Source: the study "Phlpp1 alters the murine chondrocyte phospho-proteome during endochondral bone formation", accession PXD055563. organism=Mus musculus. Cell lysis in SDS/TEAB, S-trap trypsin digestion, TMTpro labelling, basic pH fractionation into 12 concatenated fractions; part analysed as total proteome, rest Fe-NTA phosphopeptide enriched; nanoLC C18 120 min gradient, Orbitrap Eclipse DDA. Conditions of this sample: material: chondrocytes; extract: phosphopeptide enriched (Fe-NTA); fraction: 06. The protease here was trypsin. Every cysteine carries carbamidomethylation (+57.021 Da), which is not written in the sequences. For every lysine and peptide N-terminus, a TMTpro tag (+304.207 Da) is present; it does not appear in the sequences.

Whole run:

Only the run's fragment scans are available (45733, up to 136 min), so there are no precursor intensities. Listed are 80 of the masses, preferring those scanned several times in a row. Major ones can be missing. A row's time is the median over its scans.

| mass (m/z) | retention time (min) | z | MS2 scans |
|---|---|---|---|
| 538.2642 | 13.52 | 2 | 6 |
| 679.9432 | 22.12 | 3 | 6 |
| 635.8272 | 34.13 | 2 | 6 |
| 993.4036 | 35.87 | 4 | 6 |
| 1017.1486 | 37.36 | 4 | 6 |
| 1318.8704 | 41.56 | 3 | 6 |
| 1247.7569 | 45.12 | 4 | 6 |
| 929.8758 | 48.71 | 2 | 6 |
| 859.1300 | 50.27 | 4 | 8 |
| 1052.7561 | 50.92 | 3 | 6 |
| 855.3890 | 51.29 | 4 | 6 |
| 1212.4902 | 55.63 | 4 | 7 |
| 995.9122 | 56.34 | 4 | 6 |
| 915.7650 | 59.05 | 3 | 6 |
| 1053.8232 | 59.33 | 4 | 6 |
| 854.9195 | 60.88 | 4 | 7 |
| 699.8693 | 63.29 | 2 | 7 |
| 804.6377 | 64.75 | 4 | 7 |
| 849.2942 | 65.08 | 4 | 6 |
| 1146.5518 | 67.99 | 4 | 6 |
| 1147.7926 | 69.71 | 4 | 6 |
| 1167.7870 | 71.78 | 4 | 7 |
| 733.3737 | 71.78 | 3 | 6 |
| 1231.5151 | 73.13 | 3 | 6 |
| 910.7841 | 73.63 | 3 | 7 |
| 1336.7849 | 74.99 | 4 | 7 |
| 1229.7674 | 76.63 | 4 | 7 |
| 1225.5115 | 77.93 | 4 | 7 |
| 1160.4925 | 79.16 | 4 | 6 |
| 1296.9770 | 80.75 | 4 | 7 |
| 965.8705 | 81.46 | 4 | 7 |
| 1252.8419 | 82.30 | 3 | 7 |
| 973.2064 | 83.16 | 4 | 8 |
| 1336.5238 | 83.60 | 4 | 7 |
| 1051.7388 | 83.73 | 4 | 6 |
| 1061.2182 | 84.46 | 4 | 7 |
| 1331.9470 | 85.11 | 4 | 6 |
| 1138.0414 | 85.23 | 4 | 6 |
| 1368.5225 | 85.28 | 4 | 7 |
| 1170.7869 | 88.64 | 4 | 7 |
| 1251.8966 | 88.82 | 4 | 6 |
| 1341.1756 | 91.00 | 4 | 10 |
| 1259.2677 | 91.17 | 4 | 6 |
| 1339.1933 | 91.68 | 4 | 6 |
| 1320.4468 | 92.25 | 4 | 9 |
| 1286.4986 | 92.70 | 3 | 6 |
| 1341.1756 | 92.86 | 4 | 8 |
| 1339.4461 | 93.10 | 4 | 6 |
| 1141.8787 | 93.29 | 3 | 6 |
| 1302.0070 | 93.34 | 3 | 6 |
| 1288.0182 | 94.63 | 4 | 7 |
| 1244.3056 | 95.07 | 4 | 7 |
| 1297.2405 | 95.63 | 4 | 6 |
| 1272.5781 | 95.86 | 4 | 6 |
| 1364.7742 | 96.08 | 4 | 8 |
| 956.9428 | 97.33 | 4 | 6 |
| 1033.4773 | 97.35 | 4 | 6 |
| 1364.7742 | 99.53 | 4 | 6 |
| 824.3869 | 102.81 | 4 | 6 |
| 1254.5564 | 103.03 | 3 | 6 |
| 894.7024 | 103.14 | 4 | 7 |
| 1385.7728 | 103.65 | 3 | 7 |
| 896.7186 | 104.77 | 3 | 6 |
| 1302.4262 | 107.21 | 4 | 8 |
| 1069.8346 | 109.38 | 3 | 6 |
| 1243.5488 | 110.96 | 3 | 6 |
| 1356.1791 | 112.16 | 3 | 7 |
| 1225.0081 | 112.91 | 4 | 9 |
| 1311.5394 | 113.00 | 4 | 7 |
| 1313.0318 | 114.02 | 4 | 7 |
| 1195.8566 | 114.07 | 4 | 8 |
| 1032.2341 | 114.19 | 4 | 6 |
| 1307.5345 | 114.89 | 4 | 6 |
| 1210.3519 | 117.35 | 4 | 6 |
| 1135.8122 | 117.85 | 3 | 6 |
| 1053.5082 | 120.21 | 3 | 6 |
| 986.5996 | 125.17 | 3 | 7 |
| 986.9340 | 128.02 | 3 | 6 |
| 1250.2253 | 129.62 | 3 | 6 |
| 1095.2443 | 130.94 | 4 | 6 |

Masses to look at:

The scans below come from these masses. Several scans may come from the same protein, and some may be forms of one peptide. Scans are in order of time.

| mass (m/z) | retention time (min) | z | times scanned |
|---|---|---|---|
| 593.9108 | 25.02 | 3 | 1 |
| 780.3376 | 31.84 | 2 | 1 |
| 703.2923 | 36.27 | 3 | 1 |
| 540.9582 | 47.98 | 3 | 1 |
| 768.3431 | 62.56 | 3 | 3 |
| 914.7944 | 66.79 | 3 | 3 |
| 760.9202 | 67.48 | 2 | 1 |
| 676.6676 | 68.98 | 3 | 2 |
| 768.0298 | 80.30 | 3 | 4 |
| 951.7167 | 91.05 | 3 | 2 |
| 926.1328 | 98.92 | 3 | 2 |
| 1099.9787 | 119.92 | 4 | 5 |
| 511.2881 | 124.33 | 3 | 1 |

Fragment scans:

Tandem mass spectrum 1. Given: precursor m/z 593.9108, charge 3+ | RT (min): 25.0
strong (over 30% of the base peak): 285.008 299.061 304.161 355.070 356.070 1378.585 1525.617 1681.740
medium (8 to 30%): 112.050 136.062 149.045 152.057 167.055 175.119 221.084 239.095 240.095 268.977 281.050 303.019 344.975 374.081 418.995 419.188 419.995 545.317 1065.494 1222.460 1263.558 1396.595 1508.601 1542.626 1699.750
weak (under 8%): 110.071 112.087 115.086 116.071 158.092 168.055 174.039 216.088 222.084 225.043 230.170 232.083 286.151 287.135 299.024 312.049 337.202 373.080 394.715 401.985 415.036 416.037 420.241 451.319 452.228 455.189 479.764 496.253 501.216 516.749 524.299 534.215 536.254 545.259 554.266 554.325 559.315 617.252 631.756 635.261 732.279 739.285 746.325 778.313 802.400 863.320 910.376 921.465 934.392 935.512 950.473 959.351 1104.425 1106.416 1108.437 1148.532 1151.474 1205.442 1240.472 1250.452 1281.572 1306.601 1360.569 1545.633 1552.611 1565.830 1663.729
Explained peaks:
y_1	175.119
y_2	304.161
y_3	419.188
y_4	534.215
b_1	420.241
b_5	950.473
b_6	1065.494
y_1-NH3	158.092
y_2-H2O	286.151
y_2-NH3	287.135
y_5-H3PO4	617.252
y_6-H3PO4	732.279
y_7-H3PO4	863.320
y_10-H3PO4++	631.756
b_2-NH3	559.315
b_4-NH3	802.400
b_7-H3PO4	1148.532
b_8-H3PO4	1263.558
b_9-H3PO4	1378.585
immonium R-NH3	112.087
Matches: {"DRENMDT[+79.9663]DDER": "99%"}
Source protein: 60S ribosomal export protein NMD3 (Nmd3, Q99L48)

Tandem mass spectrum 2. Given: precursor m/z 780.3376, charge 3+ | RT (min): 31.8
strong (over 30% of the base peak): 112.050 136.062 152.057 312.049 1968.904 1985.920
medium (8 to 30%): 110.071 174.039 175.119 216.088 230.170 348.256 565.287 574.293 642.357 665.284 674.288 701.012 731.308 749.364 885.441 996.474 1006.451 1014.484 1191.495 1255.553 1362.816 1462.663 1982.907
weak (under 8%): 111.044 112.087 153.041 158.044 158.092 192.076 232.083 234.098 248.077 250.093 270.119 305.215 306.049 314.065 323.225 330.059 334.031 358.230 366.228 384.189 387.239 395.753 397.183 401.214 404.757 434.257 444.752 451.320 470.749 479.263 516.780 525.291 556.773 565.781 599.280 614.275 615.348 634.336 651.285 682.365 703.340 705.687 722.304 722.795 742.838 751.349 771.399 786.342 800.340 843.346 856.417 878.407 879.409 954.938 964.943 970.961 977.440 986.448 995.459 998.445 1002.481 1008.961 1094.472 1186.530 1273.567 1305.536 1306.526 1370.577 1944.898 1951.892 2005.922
Explained peaks:
y_1	175.119
y_5	642.357
y_6	771.399
y_7	885.441
y_8	1014.484
y_10	1186.530
y_1-NH3	158.092
y_8-H2O	996.474
y_11-H3PO4	1255.553
y_12-H3PO4	1370.577
b_4-H3PO4++	387.239
b_5-H3PO4++	444.752
b_8-H3PO4++	614.275
b_11-H3PO4++	800.340
immonium R-NH3	112.087
cleaved tag	305.215
Matches: {"S[+79.9663]RSRDS[+79.9663]GDENEPIQER": "75%", "SRS[+79.9663]RDS[+79.9663]GDENEPIQER": "20%"}
Localization is not certain.
Source protein: Palladin (Palld, Q9ET54)

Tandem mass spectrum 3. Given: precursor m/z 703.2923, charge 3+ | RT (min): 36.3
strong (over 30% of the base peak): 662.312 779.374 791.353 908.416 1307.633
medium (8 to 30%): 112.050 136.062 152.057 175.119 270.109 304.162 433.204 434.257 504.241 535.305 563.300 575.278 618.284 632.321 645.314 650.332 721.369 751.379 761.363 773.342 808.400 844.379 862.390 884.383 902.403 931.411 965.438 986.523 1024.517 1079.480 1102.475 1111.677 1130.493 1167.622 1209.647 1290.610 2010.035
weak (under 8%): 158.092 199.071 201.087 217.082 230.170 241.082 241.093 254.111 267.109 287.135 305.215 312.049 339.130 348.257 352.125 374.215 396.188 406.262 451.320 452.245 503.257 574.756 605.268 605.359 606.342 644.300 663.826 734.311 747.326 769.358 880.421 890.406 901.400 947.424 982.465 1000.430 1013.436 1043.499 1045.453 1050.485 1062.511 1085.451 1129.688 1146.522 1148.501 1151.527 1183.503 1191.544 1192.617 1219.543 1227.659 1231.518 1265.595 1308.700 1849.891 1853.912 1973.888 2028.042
Explained peaks:
y_1	175.119
y_2	304.162
y_3	433.204
y_4	504.241
y_5	575.278
y_6	662.312
y_7	791.353
y_8	862.390
b_1	434.257
b_2	563.300
b_3	650.332
b_4	779.374
b_5	908.416
b_6	965.438
b_7	1079.480
y_1-NH3	158.092
y_2-NH3	287.135
y_6-H2O	644.300
y_7-H2O	773.342
y_8-H2O	844.379
y_9-H3PO4	931.411
y_10-H3PO4	1045.453
y_11-H3PO4	1102.475
y_12-H3PO4	1231.518
b_3-H2O	632.321
b_4-H2O	761.363
b_5-H2O	890.406
b_6-H2O	947.424
b_8-H3PO4	1148.501
b_9-H3PO4	1219.543
a_1	406.262
a_2	535.305
a_4	751.379
a_5	880.421
internal ES-H2O	199.071
internal AE	201.087
internal ES	217.082
cleaved tag	305.215
Matches: {"EESEEGNS[+79.9663]AESAAEER": "99%"}
Source protein: DNA (cytosine-5)-methyltransferase 1 (Dnmt1, P13864)

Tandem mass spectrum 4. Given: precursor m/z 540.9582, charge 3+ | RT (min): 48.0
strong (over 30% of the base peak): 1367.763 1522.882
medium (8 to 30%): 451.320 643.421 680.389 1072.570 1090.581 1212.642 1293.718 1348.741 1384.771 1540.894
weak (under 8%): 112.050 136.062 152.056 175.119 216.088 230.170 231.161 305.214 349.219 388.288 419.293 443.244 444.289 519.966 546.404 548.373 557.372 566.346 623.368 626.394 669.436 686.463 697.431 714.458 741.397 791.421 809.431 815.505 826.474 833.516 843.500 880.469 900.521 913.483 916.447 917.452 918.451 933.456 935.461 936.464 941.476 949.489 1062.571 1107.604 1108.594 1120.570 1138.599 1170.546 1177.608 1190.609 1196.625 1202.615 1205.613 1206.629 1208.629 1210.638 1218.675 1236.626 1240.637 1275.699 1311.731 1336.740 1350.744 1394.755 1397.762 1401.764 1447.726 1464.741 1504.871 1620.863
Explained peaks:
y_1	451.320
y_2	566.346
y_3	623.368
y_4	680.389
y_5	809.431
y_6	880.469
b_1++	231.161
b_3	741.397
b_5	941.476
b_8	1170.546
y_5-H2O	791.421
y_7-H3PO4	949.489
y_8-H3PO4	1062.571
b_2-NH3	557.372
b_3-H3PO4	643.421
b_4-H3PO4	714.458
b_5-H3PO4	843.500
b_6-H3PO4	900.521
b_8-H3PO4	1072.570
a_2	546.404
a_5	913.483
prec	1620.863
cleaved tag	305.214
Matches: {"RLS[+79.9663]AEGGDK": "99%"}
Source protein: Zinc finger SWIM domain-containing protein 8 (Zswim8, Q3UHH1)

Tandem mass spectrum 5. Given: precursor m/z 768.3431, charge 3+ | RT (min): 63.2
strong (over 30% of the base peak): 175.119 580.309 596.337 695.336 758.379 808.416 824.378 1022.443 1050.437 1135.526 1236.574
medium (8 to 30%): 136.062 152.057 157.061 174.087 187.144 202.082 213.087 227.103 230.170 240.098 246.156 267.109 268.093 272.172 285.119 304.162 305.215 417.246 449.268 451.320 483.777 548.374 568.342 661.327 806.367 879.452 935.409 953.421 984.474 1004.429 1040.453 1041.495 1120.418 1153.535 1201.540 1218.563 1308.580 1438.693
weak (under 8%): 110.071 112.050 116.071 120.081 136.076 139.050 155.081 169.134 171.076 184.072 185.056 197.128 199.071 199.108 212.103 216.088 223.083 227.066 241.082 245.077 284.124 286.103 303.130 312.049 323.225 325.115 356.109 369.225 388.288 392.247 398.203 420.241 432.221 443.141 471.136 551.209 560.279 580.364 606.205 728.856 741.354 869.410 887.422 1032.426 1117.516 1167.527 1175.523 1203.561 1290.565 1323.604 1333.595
Explained peaks:
y_1	175.119
y_2	246.156
y_4	432.221
y_5	560.279
y_6	661.327
y_7	758.379
y_8	887.422
y_9	984.474
y_10	1041.495
b_1	392.247
b_2	449.268
b_3	596.337
b_5	808.416
b_6	879.452
y_7-NH3	741.354
y_8-H2O	869.410
a_3	568.342
internal PDA	284.124
immonium F	120.081
cleaved tag	305.215
Matches: {"SGFPDAS[+79.9663]SEGPEPTQGEAR": "55%", "SGFPDASS[+79.9663]EGPEPTQGEAR": "40%"}
Localization is not certain.
Source protein: Caveolae-associated protein 1 (Cavin1, O54724)

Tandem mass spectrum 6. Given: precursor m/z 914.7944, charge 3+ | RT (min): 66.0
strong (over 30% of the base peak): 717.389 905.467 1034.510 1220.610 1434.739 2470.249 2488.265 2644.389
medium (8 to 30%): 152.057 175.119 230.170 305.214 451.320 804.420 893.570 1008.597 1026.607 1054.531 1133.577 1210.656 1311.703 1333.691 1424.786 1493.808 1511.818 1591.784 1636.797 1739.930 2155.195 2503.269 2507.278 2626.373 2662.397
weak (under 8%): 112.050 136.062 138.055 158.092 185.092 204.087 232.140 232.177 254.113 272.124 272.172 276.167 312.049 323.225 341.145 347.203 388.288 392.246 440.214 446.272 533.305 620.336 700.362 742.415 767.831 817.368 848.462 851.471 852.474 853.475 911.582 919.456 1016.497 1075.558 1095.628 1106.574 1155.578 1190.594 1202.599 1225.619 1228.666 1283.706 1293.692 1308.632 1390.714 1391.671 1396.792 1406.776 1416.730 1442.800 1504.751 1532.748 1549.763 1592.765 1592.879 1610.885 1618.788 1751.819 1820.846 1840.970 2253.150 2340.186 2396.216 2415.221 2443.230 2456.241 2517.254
Explained peaks:
y_1	175.119
y_2	276.167
y_3	347.203
y_4	446.272
y_5	533.305
y_6	620.336
y_7	717.389
y_8	804.420
y_9	905.467
y_10	1034.510
y_11	1133.577
y_12	1220.610
y_13	1333.691
y_14	1434.739
y_15	1549.763
y_16	1636.797
y_17	1751.819
b_1	392.246
b_4	1106.574
b_6	1308.632
b_11++	919.456
y_1-NH3	158.092
y_7-NH3	700.362
y_10-H2O	1016.497
y_12-H2O	1202.599
y_14-H2O	1416.730
y_15-NH3	1532.748
y_16-H2O	1618.788
y_19-H3PO4	2253.150
b_3-H3PO4	893.570
b_4-H3PO4	1008.597
b_5-H3PO4	1095.628
b_6-H3PO4	1210.656
b_7-H3PO4	1311.703
b_7-H2O	1391.671
b_8-H3PO4	1424.786
b_8-H2O	1504.751
b_9-H3PO4	1511.818
b_9-H2O	1591.784
b_9-NH3	1592.765
b_10-H3PO4	1610.885
b_11-H3PO4	1739.930
b_12-H3PO4	1840.970
internal SP	185.092
internal SPS-H2O	254.113
internal SPS	272.124
cleaved tag	305.214
Matches: {"SKS[+79.9663]DSDTLSVETSPSSVATR": "55%", "SKSDS[+79.9663]DTLSVETSPSSVATR": "40%"}
Localization is not certain.
Source protein: DNA (cytosine-5)-methyltransferase 1 (Dnmt1, P13864)

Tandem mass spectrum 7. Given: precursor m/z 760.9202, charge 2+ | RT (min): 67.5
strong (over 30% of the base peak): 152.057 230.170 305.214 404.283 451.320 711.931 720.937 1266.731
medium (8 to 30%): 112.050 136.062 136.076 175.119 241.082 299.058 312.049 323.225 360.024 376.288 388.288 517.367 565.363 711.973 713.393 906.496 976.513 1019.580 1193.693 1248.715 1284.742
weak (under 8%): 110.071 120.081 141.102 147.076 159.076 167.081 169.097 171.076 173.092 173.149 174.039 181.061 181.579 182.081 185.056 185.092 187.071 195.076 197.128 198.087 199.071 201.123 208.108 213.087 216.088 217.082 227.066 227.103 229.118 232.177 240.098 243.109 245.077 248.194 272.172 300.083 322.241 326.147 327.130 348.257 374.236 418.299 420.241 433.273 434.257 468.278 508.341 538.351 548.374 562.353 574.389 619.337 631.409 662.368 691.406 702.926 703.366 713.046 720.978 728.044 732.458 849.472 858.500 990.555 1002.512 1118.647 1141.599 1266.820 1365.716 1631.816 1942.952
Explained peaks:
y_1	451.320
y_2	508.341
y_3	565.363
b_1	404.283
b_2	517.367
b_3	574.389
b_4	631.409
b_5	732.458
y_5-H3PO4	691.406
y_7-H3PO4	849.472
y_8-H3PO4	906.496
y_9-H3PO4	1019.580
b_7-H3PO4	858.500
a_1	376.288
prec-H3PO4++	711.931
cleaved tag	305.214
Matches: {"VLGGTGS[+79.9663]GGK": "98%"}
Source protein: Zinc finger SWIM domain-containing protein 8 (Zswim8, Q3UHH1)

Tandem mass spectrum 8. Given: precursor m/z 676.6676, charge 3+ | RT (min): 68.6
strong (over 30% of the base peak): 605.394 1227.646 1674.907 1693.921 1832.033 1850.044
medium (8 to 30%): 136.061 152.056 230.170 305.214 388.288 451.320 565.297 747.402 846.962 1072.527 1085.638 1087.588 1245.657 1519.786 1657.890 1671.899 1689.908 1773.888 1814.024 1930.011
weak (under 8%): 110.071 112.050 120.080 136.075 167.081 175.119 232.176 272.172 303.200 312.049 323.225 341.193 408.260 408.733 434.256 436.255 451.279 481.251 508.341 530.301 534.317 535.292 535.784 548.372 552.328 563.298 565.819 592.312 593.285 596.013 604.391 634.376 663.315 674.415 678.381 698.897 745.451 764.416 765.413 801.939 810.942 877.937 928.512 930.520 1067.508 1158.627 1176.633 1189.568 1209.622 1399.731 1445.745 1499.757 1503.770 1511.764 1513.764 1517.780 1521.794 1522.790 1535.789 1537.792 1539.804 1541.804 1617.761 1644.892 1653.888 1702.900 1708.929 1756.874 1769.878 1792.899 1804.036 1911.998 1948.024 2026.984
Explained peaks:
y_1	451.320
y_2	508.341
y_3	605.394
y_3++	303.200
y_8++	592.312
b_1	436.255
b_2	565.297
b_3	678.381
b_7++	593.285
y_4-H3PO4	674.415
y_5-H3PO4	745.451
y_6-H3PO4++	451.279
y_8-H3PO4	1085.638
b_4-H3PO4	747.402
b_7-H3PO4	1087.588
b_8-H3PO4	1158.627
b_9-H3PO4++	663.315
a_1	408.260
cleaved tag	305.214
Matches: {"MELS[+79.9663]PSRAS[+79.9663]PGK": "99%"}
Source protein: Palmdelphin (Palmd, Q9JHU2)

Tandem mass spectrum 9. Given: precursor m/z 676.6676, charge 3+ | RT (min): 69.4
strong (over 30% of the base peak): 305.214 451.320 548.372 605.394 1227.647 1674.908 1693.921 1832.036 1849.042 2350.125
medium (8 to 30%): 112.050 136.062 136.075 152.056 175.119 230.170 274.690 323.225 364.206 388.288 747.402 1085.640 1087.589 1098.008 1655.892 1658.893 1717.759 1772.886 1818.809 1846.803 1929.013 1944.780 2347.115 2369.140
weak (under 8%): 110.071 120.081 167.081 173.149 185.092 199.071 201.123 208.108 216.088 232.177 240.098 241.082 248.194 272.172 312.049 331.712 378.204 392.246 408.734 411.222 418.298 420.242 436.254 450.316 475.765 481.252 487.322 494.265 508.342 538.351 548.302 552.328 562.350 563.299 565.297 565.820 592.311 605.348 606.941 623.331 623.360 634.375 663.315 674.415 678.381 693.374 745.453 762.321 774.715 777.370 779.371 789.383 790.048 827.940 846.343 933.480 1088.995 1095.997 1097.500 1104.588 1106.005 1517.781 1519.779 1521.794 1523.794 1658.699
The same precursor as scan 8. Recurring here: that scan's b_1, b_2, b_3, y_1, y_2, y_3 and y_8++.
Explained peaks:
y_1	451.320
y_2	508.342
y_3	605.394
y_8++	592.311
b_1	436.254
b_2	565.297
b_3	678.381
y_4-H3PO4	674.415
y_5-H3PO4	745.453
y_8-H3PO4	1085.640
b_4-H3PO4	747.402
b_7-H3PO4	1087.589
b_9-H3PO4++	663.315
cleaved tag	305.214
Matches: {"MELS[+79.9663]PSRAS[+79.9663]PGK": "98%"}
Source protein: Palmdelphin (Palmd, Q9JHU2)

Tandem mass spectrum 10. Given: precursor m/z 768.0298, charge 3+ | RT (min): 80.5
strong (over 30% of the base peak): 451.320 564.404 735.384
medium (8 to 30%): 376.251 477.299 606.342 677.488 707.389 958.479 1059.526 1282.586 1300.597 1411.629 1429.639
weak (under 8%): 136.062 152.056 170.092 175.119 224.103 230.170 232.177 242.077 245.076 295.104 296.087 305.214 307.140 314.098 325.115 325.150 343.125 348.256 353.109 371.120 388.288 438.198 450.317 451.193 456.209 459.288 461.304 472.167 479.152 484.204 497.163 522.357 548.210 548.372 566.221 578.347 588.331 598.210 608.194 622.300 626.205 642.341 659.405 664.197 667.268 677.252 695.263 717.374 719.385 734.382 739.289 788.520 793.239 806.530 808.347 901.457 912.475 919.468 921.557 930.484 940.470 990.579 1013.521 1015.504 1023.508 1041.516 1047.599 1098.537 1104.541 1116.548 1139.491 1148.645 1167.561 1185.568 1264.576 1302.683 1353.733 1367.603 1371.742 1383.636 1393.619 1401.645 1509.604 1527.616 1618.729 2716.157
Explained peaks:
y_1	451.320
y_2	564.404
y_3	677.488
y_4	806.530
y_5	921.557
b_1	376.251
b_2	477.299
b_3	606.342
b_4	735.384
y_4-H2O	788.520
y_6-H3PO4	990.579
y_7-H3PO4	1047.599
y_8-H3PO4	1148.645
b_2-H2O	459.288
b_3-H2O	588.331
b_4-H2O	717.374
b_6-H3PO4	901.457
b_7-H3PO4	958.479
b_8-H3PO4	1059.526
b_8-H2O	1139.491
b_9-H3PO4	1116.548
b_12-H3PO4	1527.616
a_1	348.256
a_3	578.347
a_4	707.389
internal DE	245.076
cleaved tag	305.214
Matches: {"ATEEPS[+79.9663]GTGS[+79.9663]DELIK": "90%", "ATEEPSGT[+79.9663]GS[+79.9663]DELIK": "10%"}
Localization is not certain.
Source protein: Caveolae-associated protein 1 (Cavin1, O54724)

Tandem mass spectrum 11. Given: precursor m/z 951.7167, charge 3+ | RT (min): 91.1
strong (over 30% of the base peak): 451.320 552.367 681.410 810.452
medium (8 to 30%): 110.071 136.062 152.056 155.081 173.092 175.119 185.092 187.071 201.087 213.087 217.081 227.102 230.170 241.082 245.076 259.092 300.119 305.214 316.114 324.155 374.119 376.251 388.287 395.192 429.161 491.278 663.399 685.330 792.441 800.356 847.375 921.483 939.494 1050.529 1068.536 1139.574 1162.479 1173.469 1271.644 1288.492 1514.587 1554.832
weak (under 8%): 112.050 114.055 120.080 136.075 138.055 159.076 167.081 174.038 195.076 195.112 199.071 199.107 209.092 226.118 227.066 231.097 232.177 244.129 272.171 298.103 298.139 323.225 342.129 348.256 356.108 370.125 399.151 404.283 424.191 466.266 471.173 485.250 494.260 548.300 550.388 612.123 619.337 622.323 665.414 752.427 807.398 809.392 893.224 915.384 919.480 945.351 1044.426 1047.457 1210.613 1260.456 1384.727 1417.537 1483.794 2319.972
Explained peaks: none made
Matches: no reliable match

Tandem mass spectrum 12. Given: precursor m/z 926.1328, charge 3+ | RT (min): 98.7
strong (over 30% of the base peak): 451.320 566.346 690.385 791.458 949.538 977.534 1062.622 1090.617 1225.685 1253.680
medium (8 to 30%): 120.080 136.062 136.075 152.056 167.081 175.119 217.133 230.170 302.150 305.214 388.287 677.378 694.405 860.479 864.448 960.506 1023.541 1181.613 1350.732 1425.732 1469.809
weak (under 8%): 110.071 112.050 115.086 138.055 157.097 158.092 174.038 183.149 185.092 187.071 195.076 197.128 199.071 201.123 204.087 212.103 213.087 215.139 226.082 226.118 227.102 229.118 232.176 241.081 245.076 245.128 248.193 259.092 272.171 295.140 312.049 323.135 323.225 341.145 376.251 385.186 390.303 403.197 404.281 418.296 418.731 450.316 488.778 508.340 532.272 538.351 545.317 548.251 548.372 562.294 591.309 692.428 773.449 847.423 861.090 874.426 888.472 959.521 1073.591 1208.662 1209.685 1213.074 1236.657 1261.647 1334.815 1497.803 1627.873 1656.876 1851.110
Explained peaks:
y_1	451.320
y_2	566.346
y_3	694.405
y_4	791.458
b_3	690.385
b_5	864.448
b_6	977.534
b_7	1090.617
b_8	1253.680
b_9	1350.732
b_10	1497.803
y_3-NH3	677.378
y_4-H2O	773.449
y_5-H3PO4	860.479
y_6-H3PO4	1023.541
y_8-H3PO4	1181.613
y_8-H3PO4++	591.309
y_10-H3PO4	1425.732
b_5-NH3	847.423
b_6-H2O	959.521
b_6-NH3	960.506
b_7-NH3	1073.591
b_8-NH3	1236.657
a_6	949.538
a_7	1062.622
a_8	1225.685
a_10	1469.809
internal SI	201.123
internal PF-CO	217.133
internal PQ	226.118
internal PF	245.128
internal PFG	302.150
internal PQD	341.145
internal PFGT	403.197
immonium F	120.080
immonium Y	136.075
cleaved tag	305.214
Matches: {"RNDSSILYPFGTYS[+79.9663]PQDK": "99%"}
Source protein: Partitioning defective 3 homolog B (Pard3b, Q9CSB4)

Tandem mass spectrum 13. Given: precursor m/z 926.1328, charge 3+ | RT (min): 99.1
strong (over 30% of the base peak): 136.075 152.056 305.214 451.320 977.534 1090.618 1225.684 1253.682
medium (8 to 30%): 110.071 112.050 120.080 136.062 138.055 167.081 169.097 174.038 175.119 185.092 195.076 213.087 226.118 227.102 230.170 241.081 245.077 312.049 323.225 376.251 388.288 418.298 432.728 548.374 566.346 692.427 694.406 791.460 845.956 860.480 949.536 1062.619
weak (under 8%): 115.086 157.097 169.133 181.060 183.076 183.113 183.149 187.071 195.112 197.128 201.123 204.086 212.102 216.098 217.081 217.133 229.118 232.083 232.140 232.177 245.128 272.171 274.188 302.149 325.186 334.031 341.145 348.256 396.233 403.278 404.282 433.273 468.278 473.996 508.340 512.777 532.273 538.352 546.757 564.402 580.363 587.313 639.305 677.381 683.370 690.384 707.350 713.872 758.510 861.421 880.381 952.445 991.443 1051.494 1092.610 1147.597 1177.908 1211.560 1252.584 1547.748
The same precursor as scan 12 and at about the same time. The peaks in common include scan 12's b_3, b_6, b_7, b_8, y_1, y_2, y_3 and y_4.
Explained peaks:
y_1	451.320
y_2	566.346
y_3	694.406
y_4	791.460
y_4++	396.233
b_3	690.384
b_5++	432.728
b_6	977.534
b_7	1090.618
b_8	1253.682
y_3-NH3	677.381
y_5-H3PO4	860.480
a_6	949.536
a_7	1062.619
a_8	1225.684
internal PFG	302.149
internal PQD	341.145
immonium F	120.080
immonium Y	136.075
cleaved tag	305.214
Matches: {"RNDSSILYPFGTYS[+79.9663]PQDK": "90%"}
Source protein: Partitioning defective 3 homolog B (Pard3b, Q9CSB4)

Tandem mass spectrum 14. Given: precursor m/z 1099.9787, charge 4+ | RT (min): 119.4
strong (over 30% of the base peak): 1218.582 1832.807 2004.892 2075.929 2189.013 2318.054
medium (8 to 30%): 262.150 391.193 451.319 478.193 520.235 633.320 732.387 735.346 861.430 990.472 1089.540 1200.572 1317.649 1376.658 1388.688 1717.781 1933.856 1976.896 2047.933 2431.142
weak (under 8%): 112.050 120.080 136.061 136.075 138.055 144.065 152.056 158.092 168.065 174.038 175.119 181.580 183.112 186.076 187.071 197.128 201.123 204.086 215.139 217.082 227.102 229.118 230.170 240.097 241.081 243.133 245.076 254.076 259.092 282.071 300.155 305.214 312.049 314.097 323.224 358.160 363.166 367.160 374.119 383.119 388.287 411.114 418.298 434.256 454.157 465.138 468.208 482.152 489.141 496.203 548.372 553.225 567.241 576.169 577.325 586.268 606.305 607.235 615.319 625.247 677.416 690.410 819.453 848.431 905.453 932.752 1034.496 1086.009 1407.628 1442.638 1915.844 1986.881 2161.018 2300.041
Explained peaks:
y_1	175.119
y_2	262.150
y_3	391.193
y_4	520.235
y_5	633.320
y_6	732.387
y_7	861.430
y_8	990.472
y_9	1089.540
y_10	1218.582
y_11	1317.649
y_12	1388.688
b_1	434.256
b_3	606.305
b_4	735.346
b_5	848.431
b_6	905.453
b_7	1034.496
b_10	1376.658
b_13	1717.781
b_14	1832.807
b_15	1933.856
b_16	2004.892
b_17	2075.929
b_18	2189.013
b_19	2318.054
b_20	2431.142
y_1-NH3	158.092
y_10-H2O	1200.572
b_15-H2O	1915.844
b_16-H2O	1986.881
b_18-H2O++	1086.009
b_19-H2O	2300.041
a_16	1976.896
a_17	2047.933
a_18	2161.018
internal GE	187.071
internal VE-CO	201.123
internal EL-CO	215.139
internal DT	217.082
internal PE	227.102
internal VE	229.118
internal EE-H2O	241.081
internal EL	243.133
internal DE	245.076
internal EE	259.092
internal ELG	300.155
internal DEL	358.160
cleaved tag	305.214
Matches: {"EGDELGEGERPEDDTAAIELS[+79.9663]S[+79.9663]DEAVEVEEVIEESR": "90%"}
Source protein: Caveolae-associated protein 1 (Cavin1, O54724)

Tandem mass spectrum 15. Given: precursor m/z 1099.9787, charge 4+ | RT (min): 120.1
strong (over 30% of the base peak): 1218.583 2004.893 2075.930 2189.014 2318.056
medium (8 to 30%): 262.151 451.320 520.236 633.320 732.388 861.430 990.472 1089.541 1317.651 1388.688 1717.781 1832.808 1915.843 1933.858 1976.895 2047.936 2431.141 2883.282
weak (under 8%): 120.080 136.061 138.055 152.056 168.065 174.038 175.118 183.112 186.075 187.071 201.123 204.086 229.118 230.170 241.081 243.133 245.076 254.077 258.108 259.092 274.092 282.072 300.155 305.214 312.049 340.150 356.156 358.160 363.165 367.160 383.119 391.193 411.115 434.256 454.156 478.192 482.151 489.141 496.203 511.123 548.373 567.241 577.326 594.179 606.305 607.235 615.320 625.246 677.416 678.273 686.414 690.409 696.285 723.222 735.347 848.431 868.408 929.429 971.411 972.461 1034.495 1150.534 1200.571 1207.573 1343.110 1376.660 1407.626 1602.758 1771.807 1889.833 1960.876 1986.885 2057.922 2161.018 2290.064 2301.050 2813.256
Same precursor as scan 14. Shared peaks include that scan's y_5, y_6, y_7, y_8, y_9, y_10, y_11 and y_12.
Explained peaks:
y_1	175.118
y_2	262.151
y_3	391.193
y_4	520.236
y_5	633.320
y_6	732.388
y_7	861.430
y_8	990.472
y_9	1089.541
y_10	1218.583
y_11	1317.651
y_12	1388.688
b_1	434.256
b_3	606.305
b_4	735.347
b_5	848.431
b_7	1034.495
b_10	1376.660
b_12	1602.758
b_13	1717.781
b_14	1832.808
b_15	1933.858
b_16	2004.893
b_17	2075.930
b_18	2189.014
b_19	2318.056
b_20	2431.141
y_8-H2O	972.461
y_10-H2O	1200.571
b_15-H2O	1915.843
b_16-H2O	1986.885
b_17-H2O	2057.922
b_19-H2O++	1150.534
a_16	1976.895
a_17	2047.936
a_18	2161.018
a_19	2290.064
internal GE	187.071
internal VE-CO	201.123
internal VE	229.118
internal EE-H2O	241.081
internal EL	243.133
internal DE	245.076
internal EE	259.092
internal ELG	300.155
internal DEL-H2O	340.150
internal DEL	358.160
cleaved tag	305.214
Matches: {"EGDELGEGERPEDDTAAIELS[+79.9663]S[+79.9663]DEAVEVEEVIEESR": "95%"}
Source protein: Caveolae-associated protein 1 (Cavin1, O54724)

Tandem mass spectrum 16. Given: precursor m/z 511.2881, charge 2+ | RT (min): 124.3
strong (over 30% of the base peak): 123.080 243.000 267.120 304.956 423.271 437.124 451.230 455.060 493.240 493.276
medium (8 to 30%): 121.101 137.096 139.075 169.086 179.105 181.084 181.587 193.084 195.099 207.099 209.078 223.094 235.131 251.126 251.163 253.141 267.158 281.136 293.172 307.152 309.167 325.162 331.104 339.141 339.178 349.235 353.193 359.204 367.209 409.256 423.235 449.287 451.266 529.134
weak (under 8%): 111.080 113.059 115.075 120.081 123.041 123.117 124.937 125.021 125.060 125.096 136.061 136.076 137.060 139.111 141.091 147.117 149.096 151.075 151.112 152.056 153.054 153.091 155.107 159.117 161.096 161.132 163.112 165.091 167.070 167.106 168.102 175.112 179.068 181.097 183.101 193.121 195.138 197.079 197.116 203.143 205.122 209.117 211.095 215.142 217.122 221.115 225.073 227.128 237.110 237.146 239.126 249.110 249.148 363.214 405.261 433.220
Explained peaks: none made
Matches: no peptide assigned

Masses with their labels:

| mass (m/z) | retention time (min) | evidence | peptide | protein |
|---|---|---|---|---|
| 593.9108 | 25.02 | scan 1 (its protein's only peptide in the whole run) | DRENMDT[+79.9663]DDER | Nmd3 (rests on one peptide) |
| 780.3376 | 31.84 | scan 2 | S[+79.9663]RSRDS[+79.9663]GDENEPIQER (site uncertain) | Palld |
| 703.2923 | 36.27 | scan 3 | EESEEGNS[+79.9663]AESAAEER | Dnmt1 |
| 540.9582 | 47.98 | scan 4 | RLS[+79.9663]AEGGDK | Zswim8 |
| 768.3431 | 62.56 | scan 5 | SGFPDAS[+79.9663]SEGPEPTQGEAR (site uncertain) | Cavin1 |
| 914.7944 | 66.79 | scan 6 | SKS[+79.9663]DSDTLSVETSPSSVATR (site uncertain) | Dnmt1 |
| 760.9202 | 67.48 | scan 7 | VLGGTGS[+79.9663]GGK | Zswim8 |
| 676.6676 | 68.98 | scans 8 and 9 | MELS[+79.9663]PSRAS[+79.9663]PGK | Palmd |
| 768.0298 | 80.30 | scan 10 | ATEEPS[+79.9663]GTGS[+79.9663]DELIK (site uncertain) | Cavin1 |
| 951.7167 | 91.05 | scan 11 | no label | - |
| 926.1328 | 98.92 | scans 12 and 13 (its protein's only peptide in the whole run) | RNDSSILYPFGTYS[+79.9663]PQDK | Pard3b (rests on one peptide) |
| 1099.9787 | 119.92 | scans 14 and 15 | EGDELGEGERPEDDTAAIELS[+79.9663]S[+79.9663]DEAVEVEEVIEESR | Cavin1 |
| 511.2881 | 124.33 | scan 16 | no label | - |

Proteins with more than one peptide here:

- Scans 3 and 6: 2 peptides of DNA (cytosine-5)-methyltransferase 1 (Dnmt1, P13864). These scans cover residues 138-157 and 180-195 of its 1620 residues.
- Scans 4 and 7: 2 peptides of Zinc finger SWIM domain-containing protein 8 (Zswim8, Q3UHH1). These scans cover residues 562-570 and 584-593 of its 1832 residues.
- Scans 5, 10, 14 and 15: 3 peptides of Caveolae-associated protein 1 (Cavin1, O54724). These scans cover residues 14-47 and 184-219 of its 392 residues.